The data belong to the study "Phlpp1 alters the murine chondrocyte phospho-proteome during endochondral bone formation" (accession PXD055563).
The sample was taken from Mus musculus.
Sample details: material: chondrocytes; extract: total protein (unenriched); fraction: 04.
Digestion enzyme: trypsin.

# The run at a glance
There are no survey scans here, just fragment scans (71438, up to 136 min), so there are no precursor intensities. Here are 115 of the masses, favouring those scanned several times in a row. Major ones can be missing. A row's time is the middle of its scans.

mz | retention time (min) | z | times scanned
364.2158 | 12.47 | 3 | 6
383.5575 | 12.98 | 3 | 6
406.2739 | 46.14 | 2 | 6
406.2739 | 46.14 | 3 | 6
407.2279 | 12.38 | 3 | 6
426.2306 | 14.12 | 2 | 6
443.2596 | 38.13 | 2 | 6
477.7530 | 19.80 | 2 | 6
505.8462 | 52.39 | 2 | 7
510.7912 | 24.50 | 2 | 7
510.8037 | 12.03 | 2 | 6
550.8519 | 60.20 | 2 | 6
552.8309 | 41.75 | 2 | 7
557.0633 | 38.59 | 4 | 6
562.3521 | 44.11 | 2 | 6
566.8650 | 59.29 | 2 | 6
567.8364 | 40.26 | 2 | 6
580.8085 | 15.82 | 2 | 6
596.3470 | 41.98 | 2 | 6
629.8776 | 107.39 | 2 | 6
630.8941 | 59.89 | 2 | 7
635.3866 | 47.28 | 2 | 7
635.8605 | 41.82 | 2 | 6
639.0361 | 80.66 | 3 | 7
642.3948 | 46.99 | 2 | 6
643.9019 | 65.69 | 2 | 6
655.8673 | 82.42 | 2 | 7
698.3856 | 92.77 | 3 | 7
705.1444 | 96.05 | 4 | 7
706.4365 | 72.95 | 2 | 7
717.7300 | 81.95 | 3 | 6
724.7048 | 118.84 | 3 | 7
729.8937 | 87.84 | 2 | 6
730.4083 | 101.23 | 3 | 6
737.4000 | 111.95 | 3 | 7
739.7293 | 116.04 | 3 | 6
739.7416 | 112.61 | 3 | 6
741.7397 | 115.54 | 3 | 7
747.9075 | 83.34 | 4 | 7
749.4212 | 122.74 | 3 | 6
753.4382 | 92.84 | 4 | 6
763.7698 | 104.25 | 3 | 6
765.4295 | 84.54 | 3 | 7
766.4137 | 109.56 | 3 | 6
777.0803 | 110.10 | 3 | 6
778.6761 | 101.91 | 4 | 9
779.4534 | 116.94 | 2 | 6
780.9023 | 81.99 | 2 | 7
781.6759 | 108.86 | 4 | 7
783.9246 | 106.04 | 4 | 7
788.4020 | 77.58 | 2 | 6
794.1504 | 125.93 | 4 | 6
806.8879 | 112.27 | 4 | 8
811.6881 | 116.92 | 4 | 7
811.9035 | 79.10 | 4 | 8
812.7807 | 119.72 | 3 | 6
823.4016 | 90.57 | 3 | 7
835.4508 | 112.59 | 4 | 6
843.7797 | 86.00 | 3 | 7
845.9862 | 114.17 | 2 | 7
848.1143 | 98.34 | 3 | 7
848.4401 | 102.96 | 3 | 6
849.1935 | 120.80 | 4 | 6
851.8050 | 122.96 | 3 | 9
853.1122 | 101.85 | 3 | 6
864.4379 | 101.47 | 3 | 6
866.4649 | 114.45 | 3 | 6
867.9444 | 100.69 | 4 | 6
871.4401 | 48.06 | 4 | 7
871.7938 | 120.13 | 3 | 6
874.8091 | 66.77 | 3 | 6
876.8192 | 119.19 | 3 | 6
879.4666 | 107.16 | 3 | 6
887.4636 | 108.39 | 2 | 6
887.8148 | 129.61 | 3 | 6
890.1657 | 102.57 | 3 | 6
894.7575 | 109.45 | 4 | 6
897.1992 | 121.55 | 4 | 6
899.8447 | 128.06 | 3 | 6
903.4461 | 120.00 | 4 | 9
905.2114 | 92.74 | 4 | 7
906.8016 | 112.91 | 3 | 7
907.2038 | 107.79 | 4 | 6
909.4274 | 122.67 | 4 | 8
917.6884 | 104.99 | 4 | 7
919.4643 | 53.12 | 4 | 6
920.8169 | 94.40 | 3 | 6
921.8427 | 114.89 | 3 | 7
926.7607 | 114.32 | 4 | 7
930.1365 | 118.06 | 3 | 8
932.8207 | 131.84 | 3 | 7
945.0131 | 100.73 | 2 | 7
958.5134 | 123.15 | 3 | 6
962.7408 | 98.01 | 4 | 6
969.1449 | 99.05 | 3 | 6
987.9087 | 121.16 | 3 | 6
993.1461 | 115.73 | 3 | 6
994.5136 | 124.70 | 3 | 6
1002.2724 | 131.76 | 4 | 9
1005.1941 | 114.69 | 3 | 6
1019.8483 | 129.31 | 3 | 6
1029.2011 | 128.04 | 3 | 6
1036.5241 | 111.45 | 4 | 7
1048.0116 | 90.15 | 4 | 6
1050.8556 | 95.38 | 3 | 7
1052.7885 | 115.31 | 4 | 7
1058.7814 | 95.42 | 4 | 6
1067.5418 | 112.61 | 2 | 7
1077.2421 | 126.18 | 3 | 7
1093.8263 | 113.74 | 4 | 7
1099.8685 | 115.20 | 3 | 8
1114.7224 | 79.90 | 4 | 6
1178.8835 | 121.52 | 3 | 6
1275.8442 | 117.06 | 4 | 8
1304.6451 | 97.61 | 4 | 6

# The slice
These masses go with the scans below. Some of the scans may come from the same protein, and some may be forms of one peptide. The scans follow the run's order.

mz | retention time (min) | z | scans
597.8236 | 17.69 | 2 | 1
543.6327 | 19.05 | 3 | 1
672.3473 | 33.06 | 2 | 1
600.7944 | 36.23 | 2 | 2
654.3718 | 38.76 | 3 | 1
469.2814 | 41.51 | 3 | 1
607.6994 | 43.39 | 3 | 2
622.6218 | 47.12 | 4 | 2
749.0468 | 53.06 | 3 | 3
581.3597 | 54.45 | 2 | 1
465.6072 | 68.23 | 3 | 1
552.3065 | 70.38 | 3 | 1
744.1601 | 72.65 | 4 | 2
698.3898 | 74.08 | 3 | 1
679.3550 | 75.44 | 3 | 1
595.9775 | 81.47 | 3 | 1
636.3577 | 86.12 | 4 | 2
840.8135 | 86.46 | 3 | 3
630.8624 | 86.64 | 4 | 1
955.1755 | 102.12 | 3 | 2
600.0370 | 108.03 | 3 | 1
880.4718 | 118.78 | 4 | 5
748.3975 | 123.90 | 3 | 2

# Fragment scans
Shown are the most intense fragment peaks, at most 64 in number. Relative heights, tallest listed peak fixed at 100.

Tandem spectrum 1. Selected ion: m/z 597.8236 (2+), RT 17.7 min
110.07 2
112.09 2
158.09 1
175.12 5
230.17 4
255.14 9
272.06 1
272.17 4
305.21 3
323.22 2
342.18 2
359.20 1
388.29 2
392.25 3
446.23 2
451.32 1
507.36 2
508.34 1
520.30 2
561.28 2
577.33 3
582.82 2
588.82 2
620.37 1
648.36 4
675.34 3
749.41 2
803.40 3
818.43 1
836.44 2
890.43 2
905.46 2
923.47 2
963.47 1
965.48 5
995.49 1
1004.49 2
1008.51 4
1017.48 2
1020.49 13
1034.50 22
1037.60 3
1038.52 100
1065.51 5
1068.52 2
Peaks accounted for: [(112.09, "immonium R-NH3"), (158.09, "y1-NH3"), (175.12, "y1"), (255.14, "y2-NH3"), (272.17, "y2"), (305.21, "intact tag"), (342.18, "y3-NH3"), (359.20, "y3"), (392.25, "b1"), (446.23, "y4"), (520.30, "b2"), (577.33, "b3"), (588.82, "precursor-H2O^2"), (620.37, "a4"), (648.36, "b4"), (675.34, "y7"), (749.41, "b5"), (803.40, "y8"), (818.43, "b6-H2O"), (836.44, "b6"), (905.46, "b7-H2O"), (923.47, "b7")]
Candidates, best first:
* (tmtpro)-SQGATSSPR [99%]
Source protein: Zinc finger protein 414 (Znf414, Q9DCK4)

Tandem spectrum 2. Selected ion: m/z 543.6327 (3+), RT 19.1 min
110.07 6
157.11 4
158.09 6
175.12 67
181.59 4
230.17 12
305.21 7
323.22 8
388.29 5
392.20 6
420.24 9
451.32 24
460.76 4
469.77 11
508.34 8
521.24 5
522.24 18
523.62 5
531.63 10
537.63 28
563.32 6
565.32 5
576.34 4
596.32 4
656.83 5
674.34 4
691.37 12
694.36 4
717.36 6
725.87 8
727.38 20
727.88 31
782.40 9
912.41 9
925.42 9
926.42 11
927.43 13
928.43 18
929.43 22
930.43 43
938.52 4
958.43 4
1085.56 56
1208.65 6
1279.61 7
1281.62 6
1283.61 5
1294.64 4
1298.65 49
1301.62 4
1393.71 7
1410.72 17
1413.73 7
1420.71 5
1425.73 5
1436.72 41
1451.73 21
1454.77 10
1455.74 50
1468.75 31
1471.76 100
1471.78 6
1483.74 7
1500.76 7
Peaks accounted for: [(157.11, "y1-H2O"), (158.09, "y1-NH3"), (175.12, "y1"), (305.21, "intact tag"), (420.24, "b1"), (460.76, "y5-H2O^2"), (469.77, "y5^2"), (537.63, "precursor-H2O^3"), (576.34, "b2"), (596.32, "y7-H2O^2"), (674.34, "b3-NH3"), (691.37, "b3"), (727.88, "b7^2"), (938.52, "y5"), (1454.77, "b7")]
Candidates, best first:
* (tmtpro)-DRDSEK(tmtpro)DR [98%]
Source protein: Pre-mRNA-processing factor 40 homolog A (Prpf40a, Q9R1C7)

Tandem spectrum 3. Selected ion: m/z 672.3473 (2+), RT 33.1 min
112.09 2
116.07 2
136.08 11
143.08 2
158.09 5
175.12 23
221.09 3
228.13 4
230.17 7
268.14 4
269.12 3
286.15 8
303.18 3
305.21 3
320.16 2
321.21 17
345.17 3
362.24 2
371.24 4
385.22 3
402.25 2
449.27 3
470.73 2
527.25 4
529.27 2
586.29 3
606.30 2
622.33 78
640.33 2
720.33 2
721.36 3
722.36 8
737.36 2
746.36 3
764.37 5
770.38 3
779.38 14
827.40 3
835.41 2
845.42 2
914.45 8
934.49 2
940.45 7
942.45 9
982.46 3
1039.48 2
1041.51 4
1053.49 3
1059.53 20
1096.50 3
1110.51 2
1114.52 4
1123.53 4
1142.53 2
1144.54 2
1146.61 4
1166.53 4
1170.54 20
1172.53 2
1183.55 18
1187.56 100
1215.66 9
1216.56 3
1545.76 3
Peaks accounted for: [(112.09, "immonium R-NH3"), (136.08, "immonium Y"), (158.09, "y1-NH3"), (175.12, "y1"), (286.15, "y2-NH3"), (303.18, "y2"), (305.21, "intact tag"), (320.16, "int(GYV)"), (362.24, "b1"), (385.22, "y3-NH3"), (402.25, "y3"), (449.27, "b2"), (622.33, "y5"), (720.33, "y6-NH3"), (722.36, "b5"), (737.36, "y6"), (779.38, "b6"), (914.45, "a7"), (942.45, "b7"), (982.46, "y9"), (1041.51, "b8")]
Candidates, best first:
* (tmtpro)-GSGTN(deam)GYVQR [99%]
Source protein: Serine/arginine repetitive matrix protein 2 (Srrm2, Q8BTI8)

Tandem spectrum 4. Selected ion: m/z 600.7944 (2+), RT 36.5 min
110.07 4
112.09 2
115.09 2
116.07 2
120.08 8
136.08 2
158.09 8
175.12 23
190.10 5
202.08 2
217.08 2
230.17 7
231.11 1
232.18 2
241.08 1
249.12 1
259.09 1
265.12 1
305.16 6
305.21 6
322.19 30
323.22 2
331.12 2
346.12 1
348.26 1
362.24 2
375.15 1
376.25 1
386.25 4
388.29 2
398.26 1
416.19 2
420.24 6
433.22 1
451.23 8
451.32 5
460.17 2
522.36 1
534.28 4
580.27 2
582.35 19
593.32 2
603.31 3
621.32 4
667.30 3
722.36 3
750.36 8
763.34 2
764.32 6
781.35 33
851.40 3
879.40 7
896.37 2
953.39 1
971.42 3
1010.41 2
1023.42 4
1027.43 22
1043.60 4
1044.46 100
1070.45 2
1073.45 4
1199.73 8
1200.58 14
Peaks accounted for: [(112.09, "immonium R-NH3"), (120.08, "immonium F"), (158.09, "y1-NH3"), (175.12, "y1"), (305.16, "y2-NH3"), (305.21, "intact tag"), (322.19, "y2"), (331.12, "int(NSE)"), (346.12, "int(SEE)"), (420.24, "b1"), (433.22, "y3-H2O"), (451.23, "y3"), (460.17, "int(NSEE)"), (534.28, "b2"), (580.27, "y4"), (593.32, "a3"), (603.31, "b3-H2O"), (621.32, "b3"), (667.30, "y5"), (722.36, "a4"), (750.36, "b4"), (763.34, "y6-H2O"), (764.32, "y6-NH3"), (781.35, "y6"), (851.40, "a5"), (879.40, "b5"), (1200.58, "precursor")]
Candidates, best first:
* (tmtpro)-DNSEEFR [99%]
Source protein: Ataxin-2-like protein (Atxn2l, Q7TQH0)

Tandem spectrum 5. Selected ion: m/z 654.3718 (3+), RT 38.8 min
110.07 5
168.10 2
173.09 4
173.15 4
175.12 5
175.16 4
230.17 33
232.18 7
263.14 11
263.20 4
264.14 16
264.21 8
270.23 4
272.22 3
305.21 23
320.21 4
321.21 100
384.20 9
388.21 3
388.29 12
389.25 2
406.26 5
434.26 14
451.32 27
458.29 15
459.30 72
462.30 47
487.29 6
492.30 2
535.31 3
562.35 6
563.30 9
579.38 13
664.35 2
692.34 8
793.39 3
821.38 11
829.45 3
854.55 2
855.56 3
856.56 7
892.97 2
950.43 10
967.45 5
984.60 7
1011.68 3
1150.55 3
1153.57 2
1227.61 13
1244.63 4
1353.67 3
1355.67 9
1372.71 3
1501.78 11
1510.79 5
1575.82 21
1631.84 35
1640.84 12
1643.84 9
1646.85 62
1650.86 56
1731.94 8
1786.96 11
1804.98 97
Peaks accounted for: [(305.21, "intact tag"), (406.26, "a1"), (434.26, "b1"), (451.32, "y1"), (535.31, "a2"), (562.35, "y2-NH3"), (563.30, "b2"), (579.38, "y2"), (664.35, "a3"), (692.34, "b3"), (793.39, "a4"), (821.38, "b4"), (950.43, "b5"), (1011.68, "y3"), (1510.79, "b7")]
Candidates, best first:
* (tmtpro)-EEEEEK(tmtpro)QK(tmtpro) [90%]
Source protein: Pre-mRNA-processing factor 40 homolog A (Prpf40a, Q9R1C7) (or a close relative)

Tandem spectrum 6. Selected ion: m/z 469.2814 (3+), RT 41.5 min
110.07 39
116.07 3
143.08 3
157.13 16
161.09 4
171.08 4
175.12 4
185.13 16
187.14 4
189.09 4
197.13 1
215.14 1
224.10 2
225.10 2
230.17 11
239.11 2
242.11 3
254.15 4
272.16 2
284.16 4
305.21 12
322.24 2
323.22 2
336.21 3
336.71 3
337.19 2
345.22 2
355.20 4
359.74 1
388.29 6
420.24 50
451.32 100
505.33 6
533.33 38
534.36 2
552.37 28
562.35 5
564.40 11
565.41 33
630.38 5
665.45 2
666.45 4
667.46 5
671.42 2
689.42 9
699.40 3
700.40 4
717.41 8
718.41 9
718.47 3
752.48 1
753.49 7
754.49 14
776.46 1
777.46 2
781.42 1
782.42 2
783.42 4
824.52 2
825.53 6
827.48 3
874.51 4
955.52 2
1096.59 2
Peaks accounted for: [(110.07, "immonium H"), (225.10, "int(SH)"), (239.11, "int(HT)"), (305.21, "intact tag"), (336.21, "y3-H2O^2"), (345.22, "y3^2"), (420.24, "b1"), (451.32, "y1"), (505.33, "a2"), (533.33, "b2"), (534.36, "y2-H2O"), (552.37, "y2"), (630.38, "b3"), (671.42, "y3-H2O"), (689.42, "y3"), (699.40, "b4-H2O"), (717.41, "b4"), (776.46, "y4"), (955.52, "b6")]
Candidates, best first:
* (tmtpro)-DLPSHTK(tmtpro) [99%]
Source protein: Spliceosome-associated protein CWC15 homolog (Cwc15, Q9JHS9)

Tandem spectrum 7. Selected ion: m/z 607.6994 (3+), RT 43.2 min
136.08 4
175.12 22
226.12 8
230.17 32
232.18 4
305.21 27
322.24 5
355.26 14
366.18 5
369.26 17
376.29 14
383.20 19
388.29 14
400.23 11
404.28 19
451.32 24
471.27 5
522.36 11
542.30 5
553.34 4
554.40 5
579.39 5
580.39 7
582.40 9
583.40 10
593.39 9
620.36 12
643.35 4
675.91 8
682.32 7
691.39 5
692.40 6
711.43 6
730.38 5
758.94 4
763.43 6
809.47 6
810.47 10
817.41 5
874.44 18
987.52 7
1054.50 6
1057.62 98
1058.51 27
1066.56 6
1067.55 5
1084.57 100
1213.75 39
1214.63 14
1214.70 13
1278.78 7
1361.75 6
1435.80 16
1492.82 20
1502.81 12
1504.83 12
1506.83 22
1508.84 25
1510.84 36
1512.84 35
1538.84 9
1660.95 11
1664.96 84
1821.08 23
Peaks accounted for: [(175.12, "y1"), (305.21, "intact tag"), (369.26, "b1^2"), (383.20, "y3-NH3"), (400.23, "y3"), (471.27, "y4"), (542.30, "y5"), (643.35, "y6"), (675.91, "b8^2"), (711.43, "b9^2"), (730.38, "y7"), (817.41, "y8"), (874.44, "y9"), (987.52, "y10"), (1066.56, "y11-H2O"), (1067.55, "y11-NH3"), (1084.57, "y11"), (1821.08, "precursor")]
Candidates, best first:
* (tmtpro)-K(tmtpro)PLGSSTAAPQR [99%]
Source protein: Microtubule-associated protein RP/EB family member 1 (Mapre1, Q61166)

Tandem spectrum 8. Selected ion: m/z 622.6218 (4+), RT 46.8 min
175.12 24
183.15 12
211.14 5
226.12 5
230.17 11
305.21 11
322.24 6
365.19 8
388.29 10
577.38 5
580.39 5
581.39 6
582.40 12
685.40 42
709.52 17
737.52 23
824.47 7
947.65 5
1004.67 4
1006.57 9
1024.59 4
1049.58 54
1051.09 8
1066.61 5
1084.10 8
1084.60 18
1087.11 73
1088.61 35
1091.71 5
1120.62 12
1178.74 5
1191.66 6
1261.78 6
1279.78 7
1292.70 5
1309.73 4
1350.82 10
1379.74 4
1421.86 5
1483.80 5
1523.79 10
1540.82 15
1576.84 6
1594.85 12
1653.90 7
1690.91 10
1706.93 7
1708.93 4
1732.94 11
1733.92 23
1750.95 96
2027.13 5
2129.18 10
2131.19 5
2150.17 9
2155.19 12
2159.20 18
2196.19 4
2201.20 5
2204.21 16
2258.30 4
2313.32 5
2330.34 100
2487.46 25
Relative to scan 7, this peptide measures about 666.38 Da heavier. Shared peaks include that scan's y1. Shifted by that mass: that scan's y3 to 1066.61 (y9 here), y6 to 1309.73 (y12 here), y8 to 1483.80 (y14 here), y9 to 1540.82 (y15 here), y10 to 1653.90 (y16 here).
Peaks accounted for: [(175.12, "y1"), (183.15, "int(PL-CO)"), (211.14, "int(PL)"), (226.12, "int(PQ)"), (305.21, "intact tag"), (685.40, "y6"), (709.52, "a1"), (737.52, "b1"), (824.47, "y7-NH3"), (947.65, "b3"), (1004.67, "b4"), (1049.58, "y9-NH3"), (1066.61, "y9"), (1091.71, "b5"), (1120.62, "y10-NH3"), (1178.74, "b6"), (1191.66, "y11-NH3"), (1261.78, "b7-H2O"), (1279.78, "b7"), (1292.70, "y12-NH3"), (1309.73, "y12"), (1350.82, "b8"), (1379.74, "y13-NH3"), (1421.86, "b9"), (1483.80, "y14"), (1523.79, "y15-NH3"), (1540.82, "y15"), (1653.90, "y16"), (1732.94, "y17-H2O"), (1733.92, "y17-NH3"), (1750.95, "y17"), (2487.46, "precursor")]
Candidates, best first:
* (tmtpro)-K(tmtpro)PLGSSTAAPQRPIATQR [99%]
Source protein: Microtubule-associated protein RP/EB family member 1 (Mapre1, Q61166)

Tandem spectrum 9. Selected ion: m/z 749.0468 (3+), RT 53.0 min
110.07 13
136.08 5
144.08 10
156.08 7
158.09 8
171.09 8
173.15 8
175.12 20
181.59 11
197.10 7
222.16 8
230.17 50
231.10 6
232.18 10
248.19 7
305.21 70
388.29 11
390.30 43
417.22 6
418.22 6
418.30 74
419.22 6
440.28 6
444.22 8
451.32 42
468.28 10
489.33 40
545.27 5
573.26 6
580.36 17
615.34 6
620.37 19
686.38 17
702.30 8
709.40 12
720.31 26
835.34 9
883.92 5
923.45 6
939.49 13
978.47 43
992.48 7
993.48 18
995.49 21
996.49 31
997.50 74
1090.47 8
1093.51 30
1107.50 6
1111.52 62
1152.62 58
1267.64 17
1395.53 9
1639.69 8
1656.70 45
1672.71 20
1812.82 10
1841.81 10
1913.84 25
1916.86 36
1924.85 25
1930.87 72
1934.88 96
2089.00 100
Peaks accounted for: [(305.21, "intact tag"), (390.30, "a1"), (418.30, "b1"), (444.22, "int(GRTE)"), (451.32, "y1"), (489.33, "b2"), (580.36, "y2"), (620.37, "b3"), (709.40, "y3"), (939.49, "y5"), (1093.51, "b7"), (1152.62, "y7"), (1267.64, "y8")]
Candidates, best first:
* (tmtpro)-IAMENDDGRTEEEK(tmtpro) [99%]
Source protein: Ataxin-2-like protein (Atxn2l, Q7TQH0)

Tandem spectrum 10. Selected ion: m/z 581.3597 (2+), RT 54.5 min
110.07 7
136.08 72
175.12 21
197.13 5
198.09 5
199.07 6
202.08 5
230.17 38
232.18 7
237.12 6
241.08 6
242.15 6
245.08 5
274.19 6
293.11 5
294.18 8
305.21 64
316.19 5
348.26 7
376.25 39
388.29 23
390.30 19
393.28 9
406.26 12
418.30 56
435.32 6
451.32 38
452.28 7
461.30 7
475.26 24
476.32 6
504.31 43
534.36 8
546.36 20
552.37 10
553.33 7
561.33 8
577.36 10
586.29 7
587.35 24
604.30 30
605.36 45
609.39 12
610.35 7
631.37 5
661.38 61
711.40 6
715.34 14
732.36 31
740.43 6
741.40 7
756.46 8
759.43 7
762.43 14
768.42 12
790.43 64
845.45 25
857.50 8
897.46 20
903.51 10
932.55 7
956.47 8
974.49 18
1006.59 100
Peaks accounted for: none made
Candidates, best first: unidentified

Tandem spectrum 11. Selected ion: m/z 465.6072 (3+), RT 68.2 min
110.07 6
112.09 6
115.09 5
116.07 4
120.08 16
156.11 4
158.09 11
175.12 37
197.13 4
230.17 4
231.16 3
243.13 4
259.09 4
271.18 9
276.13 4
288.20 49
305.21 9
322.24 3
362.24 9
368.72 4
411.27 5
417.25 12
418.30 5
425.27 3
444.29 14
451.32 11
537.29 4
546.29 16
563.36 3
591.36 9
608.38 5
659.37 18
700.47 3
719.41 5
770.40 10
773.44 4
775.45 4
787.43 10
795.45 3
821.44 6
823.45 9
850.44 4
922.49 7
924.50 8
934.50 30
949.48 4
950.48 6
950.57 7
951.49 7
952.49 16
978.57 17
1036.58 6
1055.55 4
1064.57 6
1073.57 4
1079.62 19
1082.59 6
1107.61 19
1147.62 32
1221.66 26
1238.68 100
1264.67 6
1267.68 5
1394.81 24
Peaks accounted for: [(112.09, "immonium R-NH3"), (120.08, "immonium F"), (158.09, "y1-NH3"), (175.12, "y1"), (231.16, "b1^2"), (271.18, "y2-NH3"), (288.20, "y2"), (305.21, "intact tag"), (368.72, "b3^2"), (417.25, "y3"), (425.27, "b4^2"), (546.29, "y4"), (591.36, "b2-NH3"), (608.38, "b2"), (659.37, "y5"), (719.41, "b3-NH3"), (770.40, "y6-NH3"), (787.43, "y6"), (934.50, "y7"), (950.57, "a5"), (978.57, "b5"), (1079.62, "a6"), (1107.61, "b6"), (1394.81, "precursor")]
Candidates, best first:
* (tmtpro)-RFQLEELR [99%]
Source protein: Ataxin-2-like protein (Atxn2l, Q7TQH0)

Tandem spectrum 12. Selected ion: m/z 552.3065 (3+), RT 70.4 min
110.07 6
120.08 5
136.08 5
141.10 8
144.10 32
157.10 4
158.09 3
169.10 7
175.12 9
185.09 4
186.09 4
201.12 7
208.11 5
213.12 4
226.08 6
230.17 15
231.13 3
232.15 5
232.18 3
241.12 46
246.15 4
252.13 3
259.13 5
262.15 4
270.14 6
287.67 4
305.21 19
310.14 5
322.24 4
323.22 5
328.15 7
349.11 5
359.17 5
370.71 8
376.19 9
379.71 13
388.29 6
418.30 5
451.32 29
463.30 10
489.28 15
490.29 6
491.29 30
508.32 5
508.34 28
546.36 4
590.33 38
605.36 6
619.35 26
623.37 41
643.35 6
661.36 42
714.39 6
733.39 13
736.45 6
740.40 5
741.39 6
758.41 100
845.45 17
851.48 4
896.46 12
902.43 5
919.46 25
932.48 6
Peaks accounted for: [(305.21, "intact tag"), (451.32, "y1"), (463.30, "a1"), (491.29, "b1"), (508.34, "y2"), (605.36, "y3-H2O"), (619.35, "b2"), (623.37, "y3"), (733.39, "b3"), (736.45, "y4"), (851.48, "y5"), (902.43, "b5-NH3"), (919.46, "b5")]
Candidates, best first:
* (tmtpro)-WQNADLN(deam)GK(tmtpro) [99%]
Source protein: Insulin-degrading enzyme (Ide, Q9JHR7)

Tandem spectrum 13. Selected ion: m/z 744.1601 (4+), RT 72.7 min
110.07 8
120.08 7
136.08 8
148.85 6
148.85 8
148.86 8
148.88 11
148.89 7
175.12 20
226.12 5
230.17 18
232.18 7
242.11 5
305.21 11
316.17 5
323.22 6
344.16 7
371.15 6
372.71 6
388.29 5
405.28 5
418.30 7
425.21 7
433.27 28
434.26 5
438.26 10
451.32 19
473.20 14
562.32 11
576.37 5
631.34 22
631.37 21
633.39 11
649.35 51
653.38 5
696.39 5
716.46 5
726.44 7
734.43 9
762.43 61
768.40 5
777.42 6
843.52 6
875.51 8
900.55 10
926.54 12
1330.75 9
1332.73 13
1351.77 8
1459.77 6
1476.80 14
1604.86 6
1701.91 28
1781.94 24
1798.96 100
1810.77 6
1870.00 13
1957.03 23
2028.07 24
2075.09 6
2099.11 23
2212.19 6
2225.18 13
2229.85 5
Peaks accounted for: [(110.07, "immonium H"), (175.12, "y1"), (226.12, "int(PQ)"), (305.21, "intact tag"), (405.28, "a2"), (433.27, "b2"), (562.32, "b3"), (631.34, "b4-H2O"), (649.35, "b4"), (734.43, "a5"), (762.43, "b5"), (875.51, "b6"), (926.54, "y10"), (1459.77, "y14-NH3"), (1476.80, "y14"), (1604.86, "y15"), (1701.91, "y16"), (1781.94, "y17-NH3"), (1798.96, "y17"), (1870.00, "y18"), (1957.03, "y19"), (2028.07, "y20"), (2099.11, "y21"), (2212.19, "y22")]
Candidates, best first:
* (tmtpro)-GAESILAASAPPQHQERPGAVAIGSVR [99%]
Source protein: Ataxin-2-like protein (Atxn2l, Q7TQH0)

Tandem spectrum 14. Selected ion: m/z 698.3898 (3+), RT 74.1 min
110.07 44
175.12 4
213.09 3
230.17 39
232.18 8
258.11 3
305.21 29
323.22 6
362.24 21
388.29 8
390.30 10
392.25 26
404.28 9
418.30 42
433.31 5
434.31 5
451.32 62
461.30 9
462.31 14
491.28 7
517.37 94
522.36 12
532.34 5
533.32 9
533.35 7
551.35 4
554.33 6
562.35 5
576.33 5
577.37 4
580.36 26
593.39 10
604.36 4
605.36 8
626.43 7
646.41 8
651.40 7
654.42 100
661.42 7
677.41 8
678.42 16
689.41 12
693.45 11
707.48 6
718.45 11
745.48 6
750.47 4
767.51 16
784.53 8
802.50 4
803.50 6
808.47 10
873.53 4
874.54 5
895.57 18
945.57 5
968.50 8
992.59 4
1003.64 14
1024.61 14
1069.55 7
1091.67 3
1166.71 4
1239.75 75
Peaks accounted for: [(110.07, "immonium H"), (258.11, "int(QE)"), (305.21, "intact tag"), (390.30, "a1"), (418.30, "b1"), (433.31, "y1-H2O"), (451.32, "y1"), (517.37, "b2"), (554.33, "b7-H2O^2"), (562.35, "y2-H2O"), (580.36, "y2"), (626.43, "a3"), (654.42, "b3"), (693.45, "y3"), (767.51, "b4"), (808.47, "y4"), (895.57, "b5"), (968.50, "y5"), (1024.61, "b6"), (1069.55, "y6")]
Candidates, best first:
* (tmtpro)-IVHLQETC(cam)DLEK(tmtpro) [99%]
Source protein: Neurolysin, mitochondrial (Nln, Q91YP2)

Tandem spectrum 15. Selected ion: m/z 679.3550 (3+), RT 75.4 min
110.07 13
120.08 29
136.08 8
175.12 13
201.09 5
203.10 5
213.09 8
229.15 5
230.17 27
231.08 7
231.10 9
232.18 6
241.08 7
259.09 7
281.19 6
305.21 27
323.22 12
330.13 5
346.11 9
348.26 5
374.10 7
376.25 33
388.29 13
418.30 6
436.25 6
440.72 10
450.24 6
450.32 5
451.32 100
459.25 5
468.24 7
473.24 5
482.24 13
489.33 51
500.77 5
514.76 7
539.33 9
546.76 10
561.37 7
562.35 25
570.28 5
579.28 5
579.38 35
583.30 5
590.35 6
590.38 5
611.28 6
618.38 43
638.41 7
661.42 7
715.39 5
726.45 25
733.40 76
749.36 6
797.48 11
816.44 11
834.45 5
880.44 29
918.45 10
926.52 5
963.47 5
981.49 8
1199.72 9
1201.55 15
Peaks accounted for: [(120.08, "immonium F"), (201.09, "int(EA)"), (203.10, "int(TE-CO)"), (213.09, "int(TE-H2O)"), (231.10, "int(TE)"), (241.08, "int(EE-H2O)"), (259.09, "int(EE)"), (305.21, "intact tag"), (330.13, "int(EEA)"), (348.26, "a1"), (376.25, "b1"), (451.32, "y1"), (489.33, "b2"), (561.37, "y2-H2O"), (562.35, "y2-NH3"), (579.38, "y2"), (590.38, "a3"), (618.38, "b3"), (715.39, "b4-H2O"), (726.45, "y3"), (733.40, "b4"), (797.48, "y4"), (816.44, "b5-CH4SO"), (880.44, "b5"), (926.52, "y5"), (963.47, "b6-H2O"), (981.49, "b6")]
Candidates, best first:
* (tmtpro)-AIEDM(ox)TEEAFQK(tmtpro) [99%]
Source protein: Insulin-degrading enzyme (Ide, Q9JHR7)

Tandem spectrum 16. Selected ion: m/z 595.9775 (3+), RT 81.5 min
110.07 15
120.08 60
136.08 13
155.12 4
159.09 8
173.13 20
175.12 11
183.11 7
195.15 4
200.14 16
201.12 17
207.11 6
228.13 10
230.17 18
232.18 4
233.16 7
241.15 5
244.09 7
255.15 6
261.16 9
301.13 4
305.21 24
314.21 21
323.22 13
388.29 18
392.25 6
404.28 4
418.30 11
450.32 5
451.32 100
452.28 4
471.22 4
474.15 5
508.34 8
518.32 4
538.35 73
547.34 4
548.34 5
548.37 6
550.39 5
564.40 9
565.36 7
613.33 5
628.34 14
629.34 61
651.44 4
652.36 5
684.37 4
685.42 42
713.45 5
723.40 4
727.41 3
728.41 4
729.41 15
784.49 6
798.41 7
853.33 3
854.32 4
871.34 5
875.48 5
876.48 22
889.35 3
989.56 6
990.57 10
Peaks accounted for: [(120.08, "immonium F"), (200.14, "a2"), (228.13, "b2"), (305.21, "intact tag"), (451.32, "y1"), (471.22, "b4"), (474.15, "int(NEDD)"), (538.35, "y2"), (685.42, "y3"), (784.49, "y4"), (871.34, "b8-H2O"), (889.35, "b8")]
Candidates, best first:
* NLNEDDTSLVFSK(tmtpro) [99%]
Source protein: Neurolysin, mitochondrial (Nln, Q91YP2)

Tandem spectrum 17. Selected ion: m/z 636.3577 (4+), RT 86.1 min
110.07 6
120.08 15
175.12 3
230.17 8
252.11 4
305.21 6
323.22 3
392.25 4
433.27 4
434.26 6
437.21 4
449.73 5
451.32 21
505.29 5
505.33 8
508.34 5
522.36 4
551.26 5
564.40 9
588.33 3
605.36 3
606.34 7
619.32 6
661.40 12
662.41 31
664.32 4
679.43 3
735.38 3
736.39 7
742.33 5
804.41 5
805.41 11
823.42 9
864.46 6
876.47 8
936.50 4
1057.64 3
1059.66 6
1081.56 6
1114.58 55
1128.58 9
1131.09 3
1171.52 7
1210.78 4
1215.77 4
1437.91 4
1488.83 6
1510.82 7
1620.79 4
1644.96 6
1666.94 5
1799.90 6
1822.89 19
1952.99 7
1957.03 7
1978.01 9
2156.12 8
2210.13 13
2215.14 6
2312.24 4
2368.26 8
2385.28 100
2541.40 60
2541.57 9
Peaks accounted for: [(305.21, "intact tag"), (433.27, "b1"), (451.32, "y1"), (564.40, "y2"), (588.33, "b3-NH3"), (605.36, "b3"), (662.41, "y3-NH3"), (679.43, "y3"), (876.47, "b6"), (1215.77, "y8"), (1620.79, "b13-NH3"), (1666.94, "y12")]
Candidates, best first:
* (tmtpro)-QATVGDVNTDRPGLLDLK(tmtpro) with a sodium ion in place of a proton (+21.982 Da) (unlocalised) [40%]
Source protein: Acyl-CoA-binding protein (Dbi, P31786), if the peptide is right

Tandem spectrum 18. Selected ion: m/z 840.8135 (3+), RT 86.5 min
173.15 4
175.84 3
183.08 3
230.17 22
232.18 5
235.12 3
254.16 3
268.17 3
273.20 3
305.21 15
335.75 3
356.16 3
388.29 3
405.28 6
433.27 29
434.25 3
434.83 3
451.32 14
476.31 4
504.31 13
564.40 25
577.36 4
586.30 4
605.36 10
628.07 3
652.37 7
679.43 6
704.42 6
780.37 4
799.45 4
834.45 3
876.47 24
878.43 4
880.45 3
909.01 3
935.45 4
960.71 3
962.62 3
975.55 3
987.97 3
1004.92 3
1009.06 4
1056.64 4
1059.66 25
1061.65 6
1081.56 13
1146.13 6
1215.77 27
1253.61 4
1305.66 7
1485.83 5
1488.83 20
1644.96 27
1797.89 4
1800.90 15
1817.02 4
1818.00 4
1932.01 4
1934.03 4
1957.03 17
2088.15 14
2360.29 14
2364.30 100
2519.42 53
Peaks accounted for: [(254.16, "int(RP)"), (268.17, "int(PGL)"), (305.21, "intact tag"), (405.28, "a1"), (433.27, "b1"), (451.32, "y1"), (476.31, "a2"), (504.31, "b2"), (564.40, "y2"), (577.36, "a3"), (605.36, "b3"), (679.43, "y3"), (704.42, "b4"), (876.47, "b6"), (909.01, "y14^2"), (962.62, "y6"), (975.55, "b7"), (1009.06, "y16^2"), (1059.66, "y7"), (1215.77, "y8"), (1305.66, "b10"), (1644.96, "y12"), (1817.02, "y14"), (1957.03, "b16"), (2088.15, "y17")]
Candidates, best first:
* (tmtpro)-QATVGDVNTDRPGLLDLK(tmtpro) [99%]
Source protein: Acyl-CoA-binding protein (Dbi, P31786)

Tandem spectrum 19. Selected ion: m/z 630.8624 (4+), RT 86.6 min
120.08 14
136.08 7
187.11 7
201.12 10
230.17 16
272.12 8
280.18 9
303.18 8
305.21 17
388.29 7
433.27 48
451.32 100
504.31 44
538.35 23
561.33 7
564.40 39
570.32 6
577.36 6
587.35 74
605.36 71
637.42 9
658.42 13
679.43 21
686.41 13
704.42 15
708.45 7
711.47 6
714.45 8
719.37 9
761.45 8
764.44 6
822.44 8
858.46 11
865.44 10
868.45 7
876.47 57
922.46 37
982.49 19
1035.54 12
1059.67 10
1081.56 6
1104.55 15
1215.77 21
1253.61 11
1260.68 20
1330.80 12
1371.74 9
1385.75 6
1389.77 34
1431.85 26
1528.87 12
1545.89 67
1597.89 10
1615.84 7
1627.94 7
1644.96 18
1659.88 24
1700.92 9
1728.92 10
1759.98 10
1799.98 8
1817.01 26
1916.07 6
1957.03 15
Same neutral mass as scan 18, in a different charge state and at about the same time. Shared peaks include that scan's b16, y1, y2, y3, y7, y8, y12 and y14.
Peaks accounted for: [(201.12, "int(TV)"), (272.12, "int(VGD)"), (305.21, "intact tag"), (433.27, "b1"), (451.32, "y1"), (504.31, "b2"), (564.40, "y2"), (577.36, "a3"), (587.35, "b3-H2O"), (605.36, "b3"), (679.43, "y3"), (686.41, "b4-H2O"), (704.42, "b4"), (761.45, "b5"), (764.44, "y11-H2O^2"), (858.46, "b6-H2O"), (876.47, "b6"), (1059.67, "y7"), (1215.77, "y8"), (1330.80, "y9"), (1431.85, "y10"), (1528.87, "y11-NH3"), (1545.89, "y11"), (1615.84, "b13"), (1627.94, "y12-NH3"), (1644.96, "y12"), (1700.92, "a14"), (1728.92, "b14"), (1759.98, "y13"), (1799.98, "y14-NH3"), (1817.01, "y14"), (1916.07, "y15"), (1957.03, "b16")]
Candidates, best first:
* (tmtpro)-QATVGDVNTDRPGLLDLK(tmtpro) [99%]
Source protein: Acyl-CoA-binding protein (Dbi, P31786)

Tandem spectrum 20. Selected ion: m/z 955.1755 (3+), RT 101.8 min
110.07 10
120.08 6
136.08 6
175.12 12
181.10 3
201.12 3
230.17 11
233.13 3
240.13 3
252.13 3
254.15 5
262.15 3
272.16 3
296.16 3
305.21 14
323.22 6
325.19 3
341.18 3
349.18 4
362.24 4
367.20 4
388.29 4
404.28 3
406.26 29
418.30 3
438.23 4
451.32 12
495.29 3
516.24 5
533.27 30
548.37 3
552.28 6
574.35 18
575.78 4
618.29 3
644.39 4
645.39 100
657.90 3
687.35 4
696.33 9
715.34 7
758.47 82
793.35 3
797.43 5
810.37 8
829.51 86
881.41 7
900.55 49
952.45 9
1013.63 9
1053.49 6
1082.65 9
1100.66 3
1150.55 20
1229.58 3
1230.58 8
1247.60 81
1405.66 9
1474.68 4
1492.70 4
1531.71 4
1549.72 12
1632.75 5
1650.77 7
Peaks accounted for: [(136.08, "immonium Y"), (175.12, "y1"), (201.12, "int(LS)"), (240.13, "int(PAA)"), (254.15, "int(ALS-H2O)"), (262.15, "y2"), (272.16, "int(ALS)"), (296.16, "int(TPP)"), (305.21, "intact tag"), (341.18, "int(PTAA)"), (349.18, "y3"), (367.20, "int(PPTA)"), (406.26, "b1"), (438.23, "int(PPTAA)"), (495.29, "int(PAALAA)"), (516.24, "y5-NH3"), (533.27, "y5"), (552.28, "int(PPTAAN)"), (574.35, "b3"), (575.78, "y11^2"), (618.29, "int(PTAANY)"), (645.39, "b4"), (696.33, "y6"), (758.47, "b5"), (793.35, "y7-NH3"), (810.37, "y7"), (829.51, "b6"), (881.41, "y8"), (900.55, "b7"), (952.45, "y9"), (1013.63, "b8"), (1053.49, "y10"), (1082.65, "b9-H2O"), (1100.66, "b9"), (1150.55, "y11"), (1229.58, "y12-H2O"), (1230.58, "y12-NH3"), (1247.60, "y12"), (1405.66, "y14"), (1474.68, "y15-H2O"), (1492.70, "y15"), (1531.71, "y16-H2O"), (1549.72, "y16"), (1632.75, "y17-H2O"), (1650.77, "y17")]
Candidates, best first:
* (tmtpro)-TPAALAALSLTGSGTPPTAANYPSSSR [99%]
Source protein: Serine/arginine repetitive matrix protein 2 (Srrm2, Q8BTI8)

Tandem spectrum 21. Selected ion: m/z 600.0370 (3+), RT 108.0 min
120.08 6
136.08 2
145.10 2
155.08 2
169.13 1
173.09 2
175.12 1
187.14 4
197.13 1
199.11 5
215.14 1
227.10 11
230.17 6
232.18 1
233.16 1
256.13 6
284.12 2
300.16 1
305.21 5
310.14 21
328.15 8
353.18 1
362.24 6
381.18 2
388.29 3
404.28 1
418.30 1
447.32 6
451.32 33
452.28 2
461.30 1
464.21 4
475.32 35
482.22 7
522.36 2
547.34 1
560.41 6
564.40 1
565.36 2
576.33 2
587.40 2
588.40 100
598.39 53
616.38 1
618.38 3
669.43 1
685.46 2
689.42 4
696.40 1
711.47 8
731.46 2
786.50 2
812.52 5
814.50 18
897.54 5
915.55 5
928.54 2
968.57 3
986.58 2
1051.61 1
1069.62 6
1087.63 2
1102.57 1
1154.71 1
Peaks accounted for: [(120.08, "immonium F"), (145.10, "int(TA-CO)"), (155.08, "int(TA-H2O)"), (173.09, "int(TA)"), (187.14, "int(TL-CO)"), (197.13, "int(TL-H2O)"), (199.11, "int(PE-CO)"), (215.14, "int(TL)"), (227.10, "int(PE)"), (305.21, "intact tag"), (310.14, "int(PET-H2O)"), (328.15, "int(PET)"), (362.24, "b1"), (447.32, "a2"), (451.32, "y1"), (475.32, "b2"), (560.41, "a3"), (588.40, "b3"), (598.39, "y2"), (685.46, "b4"), (711.47, "y3"), (786.50, "a5"), (812.52, "y4"), (814.50, "b5"), (897.54, "b6-H2O"), (915.55, "b6"), (968.57, "b7-H2O"), (986.58, "b7"), (1069.62, "b8-H2O"), (1087.63, "b8")]
Candidates, best first:
* (tmtpro)-GIIPETATLFK(tmtpro) [99%]
Source protein: Phosphatidylinositol 3-kinase catalytic subunit type 3 (Pik3c3, Q6PF93)

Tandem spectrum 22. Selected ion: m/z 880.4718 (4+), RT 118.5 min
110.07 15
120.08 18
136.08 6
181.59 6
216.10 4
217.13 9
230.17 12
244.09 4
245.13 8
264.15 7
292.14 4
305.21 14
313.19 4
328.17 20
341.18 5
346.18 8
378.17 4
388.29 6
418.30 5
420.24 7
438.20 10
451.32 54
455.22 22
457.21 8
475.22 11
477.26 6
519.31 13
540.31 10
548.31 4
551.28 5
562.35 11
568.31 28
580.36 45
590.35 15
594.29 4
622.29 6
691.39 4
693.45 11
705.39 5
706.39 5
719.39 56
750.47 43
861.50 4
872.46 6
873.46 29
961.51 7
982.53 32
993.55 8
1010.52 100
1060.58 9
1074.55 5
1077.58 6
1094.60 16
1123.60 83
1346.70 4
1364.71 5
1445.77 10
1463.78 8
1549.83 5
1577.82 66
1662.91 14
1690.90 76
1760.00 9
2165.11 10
Peaks accounted for: [(110.07, "immonium H"), (120.08, "immonium F"), (216.10, "int(TN)"), (217.13, "int(PF-CO)"), (244.09, "int(NE)"), (245.13, "int(PF)"), (292.14, "int(PGH)"), (305.21, "intact tag"), (328.17, "int(PFT-H2O)"), (341.18, "int(PGSV)"), (346.18, "int(PFT)"), (378.17, "int(FTE)"), (420.24, "b1"), (451.32, "y1"), (455.22, "int(PGSVN)"), (475.22, "int(PFTE)"), (477.26, "b2"), (562.35, "a3"), (568.31, "int(PGSVNI)"), (580.36, "y2"), (590.35, "b3"), (622.29, "int(PFTEF)"), (691.39, "a4"), (693.45, "y3"), (719.39, "b4"), (750.47, "y4"), (861.50, "y5-H2O"), (873.46, "b6"), (982.53, "a7"), (993.55, "y6"), (1010.52, "b7"), (1074.55, "b18-NH3^2"), (1077.58, "y7-NH3"), (1094.60, "y7"), (1123.60, "b8"), (1346.70, "b11-H2O"), (1364.71, "b11"), (1445.77, "b12-H2O"), (1463.78, "b12"), (1549.83, "a13"), (1577.82, "b13"), (1662.91, "a14"), (1690.90, "b14"), (2165.11, "b18")]
Candidates, best first:
* (tmtpro)-DGIEPGHIPGSVNIPFTEFLTNEGLEK(tmtpro) [99%]
Source protein: 3-mercaptopyruvate sulfurtransferase (Mpst, Q99J99)

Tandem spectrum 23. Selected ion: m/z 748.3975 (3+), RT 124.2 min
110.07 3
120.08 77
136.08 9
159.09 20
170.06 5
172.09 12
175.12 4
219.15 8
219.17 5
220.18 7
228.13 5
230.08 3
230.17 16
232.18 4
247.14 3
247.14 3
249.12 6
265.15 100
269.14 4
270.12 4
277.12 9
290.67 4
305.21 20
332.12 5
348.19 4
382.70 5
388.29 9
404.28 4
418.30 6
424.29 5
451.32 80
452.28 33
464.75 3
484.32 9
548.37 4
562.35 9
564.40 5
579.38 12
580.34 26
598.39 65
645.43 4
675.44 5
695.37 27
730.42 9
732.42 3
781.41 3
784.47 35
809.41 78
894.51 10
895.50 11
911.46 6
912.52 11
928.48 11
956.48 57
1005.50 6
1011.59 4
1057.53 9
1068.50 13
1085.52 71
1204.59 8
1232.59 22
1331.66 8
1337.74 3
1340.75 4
Peaks accounted for: [(120.08, "immonium F"), (159.09, "immonium W"), (219.15, "int(FV-CO)"), (228.13, "int(VQ)"), (230.08, "int(DN)"), (247.14, "int(FV)"), (249.12, "int(FE-CO)"), (277.12, "int(FE)"), (305.21, "intact tag"), (424.29, "a1"), (451.32, "y1"), (452.28, "b1"), (580.34, "b2"), (598.39, "y2"), (695.37, "b3"), (781.41, "a4"), (784.47, "y3"), (809.41, "b4"), (894.51, "y4-H2O"), (895.50, "y4-NH3"), (912.52, "y4"), (928.48, "a5"), (956.48, "b5"), (1011.59, "y5"), (1057.53, "a6"), (1068.50, "b6-NH3"), (1085.52, "b6"), (1204.59, "a7"), (1232.59, "b7"), (1331.66, "b8")]
Candidates, best first:
* (tmtpro)-FQDNFEFVQWFK(tmtpro) [99%]
Source protein: Microtubule-associated protein RP/EB family member 1 (Mapre1, Q61166)

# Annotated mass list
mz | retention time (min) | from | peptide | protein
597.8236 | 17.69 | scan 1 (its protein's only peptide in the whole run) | (tmtpro)-SQGATSSPR | Znf414 (rests on one peptide)
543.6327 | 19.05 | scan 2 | (tmtpro)-DRDSEK(tmtpro)DR | Prpf40a
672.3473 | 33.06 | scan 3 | (tmtpro)-GSGTN(deam)GYVQR | Srrm2
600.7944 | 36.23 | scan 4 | (tmtpro)-DNSEEFR | Atxn2l
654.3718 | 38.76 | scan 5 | (tmtpro)-EEEEEK(tmtpro)QK(tmtpro) | Prpf40a (or a close relative)
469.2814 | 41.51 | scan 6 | (tmtpro)-DLPSHTK(tmtpro) | Cwc15
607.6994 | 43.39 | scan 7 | (tmtpro)-K(tmtpro)PLGSSTAAPQR | Mapre1
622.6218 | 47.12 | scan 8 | (tmtpro)-K(tmtpro)PLGSSTAAPQRPIATQR | Mapre1
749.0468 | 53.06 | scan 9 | (tmtpro)-IAMENDDGRTEEEK(tmtpro) | Atxn2l
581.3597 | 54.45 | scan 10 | unlabelled | -
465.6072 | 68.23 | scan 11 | (tmtpro)-RFQLEELR | Atxn2l
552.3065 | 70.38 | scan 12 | (tmtpro)-WQNADLN(deam)GK(tmtpro) | Ide
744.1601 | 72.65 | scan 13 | (tmtpro)-GAESILAASAPPQHQERPGAVAIGSVR | Atxn2l
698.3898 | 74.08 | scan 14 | (tmtpro)-IVHLQETC(cam)DLEK(tmtpro) | Nln
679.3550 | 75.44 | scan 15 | (tmtpro)-AIEDM(ox)TEEAFQK(tmtpro) | Ide
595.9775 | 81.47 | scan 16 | NLNEDDTSLVFSK(tmtpro) | Nln
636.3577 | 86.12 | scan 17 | (tmtpro)-QATVGDVNTDRPGLLDLK(tmtpro) + a sodium ion in place of a proton (+21.982 Da) (site open) (only a guess) | Dbi, if the peptide is right
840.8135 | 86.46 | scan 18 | (tmtpro)-QATVGDVNTDRPGLLDLK(tmtpro) | Dbi
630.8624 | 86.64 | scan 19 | (tmtpro)-QATVGDVNTDRPGLLDLK(tmtpro) | Dbi
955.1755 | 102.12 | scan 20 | (tmtpro)-TPAALAALSLTGSGTPPTAANYPSSSR | Srrm2
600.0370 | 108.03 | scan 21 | (tmtpro)-GIIPETATLFK(tmtpro) | Pik3c3
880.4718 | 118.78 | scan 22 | (tmtpro)-DGIEPGHIPGSVNIPFTEFLTNEGLEK(tmtpro) | Mpst
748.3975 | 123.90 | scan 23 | (tmtpro)-FQDNFEFVQWFK(tmtpro) | Mapre1

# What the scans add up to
- Scans 2 and 5: 2 peptides of Pre-mRNA-processing factor 40 homolog A (Prpf40a, Q9R1C7). These scans cover residues 587-594 and 896-903 of its 953 residues. 1 of the peptides could also come from a close relative.
- Scans 3 and 20: 2 peptides of Serine/arginine repetitive matrix protein 2 (Srrm2, Q8BTI8). These scans cover residues 12-21 and 2254-2280 of its 2703 residues.
- Scans 4, 9, 11 and 13: 4 peptides of Ataxin-2-like protein (Atxn2l, Q7TQH0). These scans cover residues 72-98, 282-288, 311-324 and 542-549 of its 1049 residues.
- Scans 7, 8 and 23: 3 peptides of Microtubule-associated protein RP/EB family member 1 (Mapre1, Q61166). These scans cover residues 101-112 and 151-168 of its 268 residues.
- Scans 12 and 15: 2 peptides of Insulin-degrading enzyme (Ide, Q9JHR7). These scans cover residues 513-521 and 873-884 of its 1019 residues.
- Scans 14 and 16: 2 peptides of Neurolysin, mitochondrial (Nln, Q91YP2). These scans cover residues 146-157 and 205-217 of its 704 residues.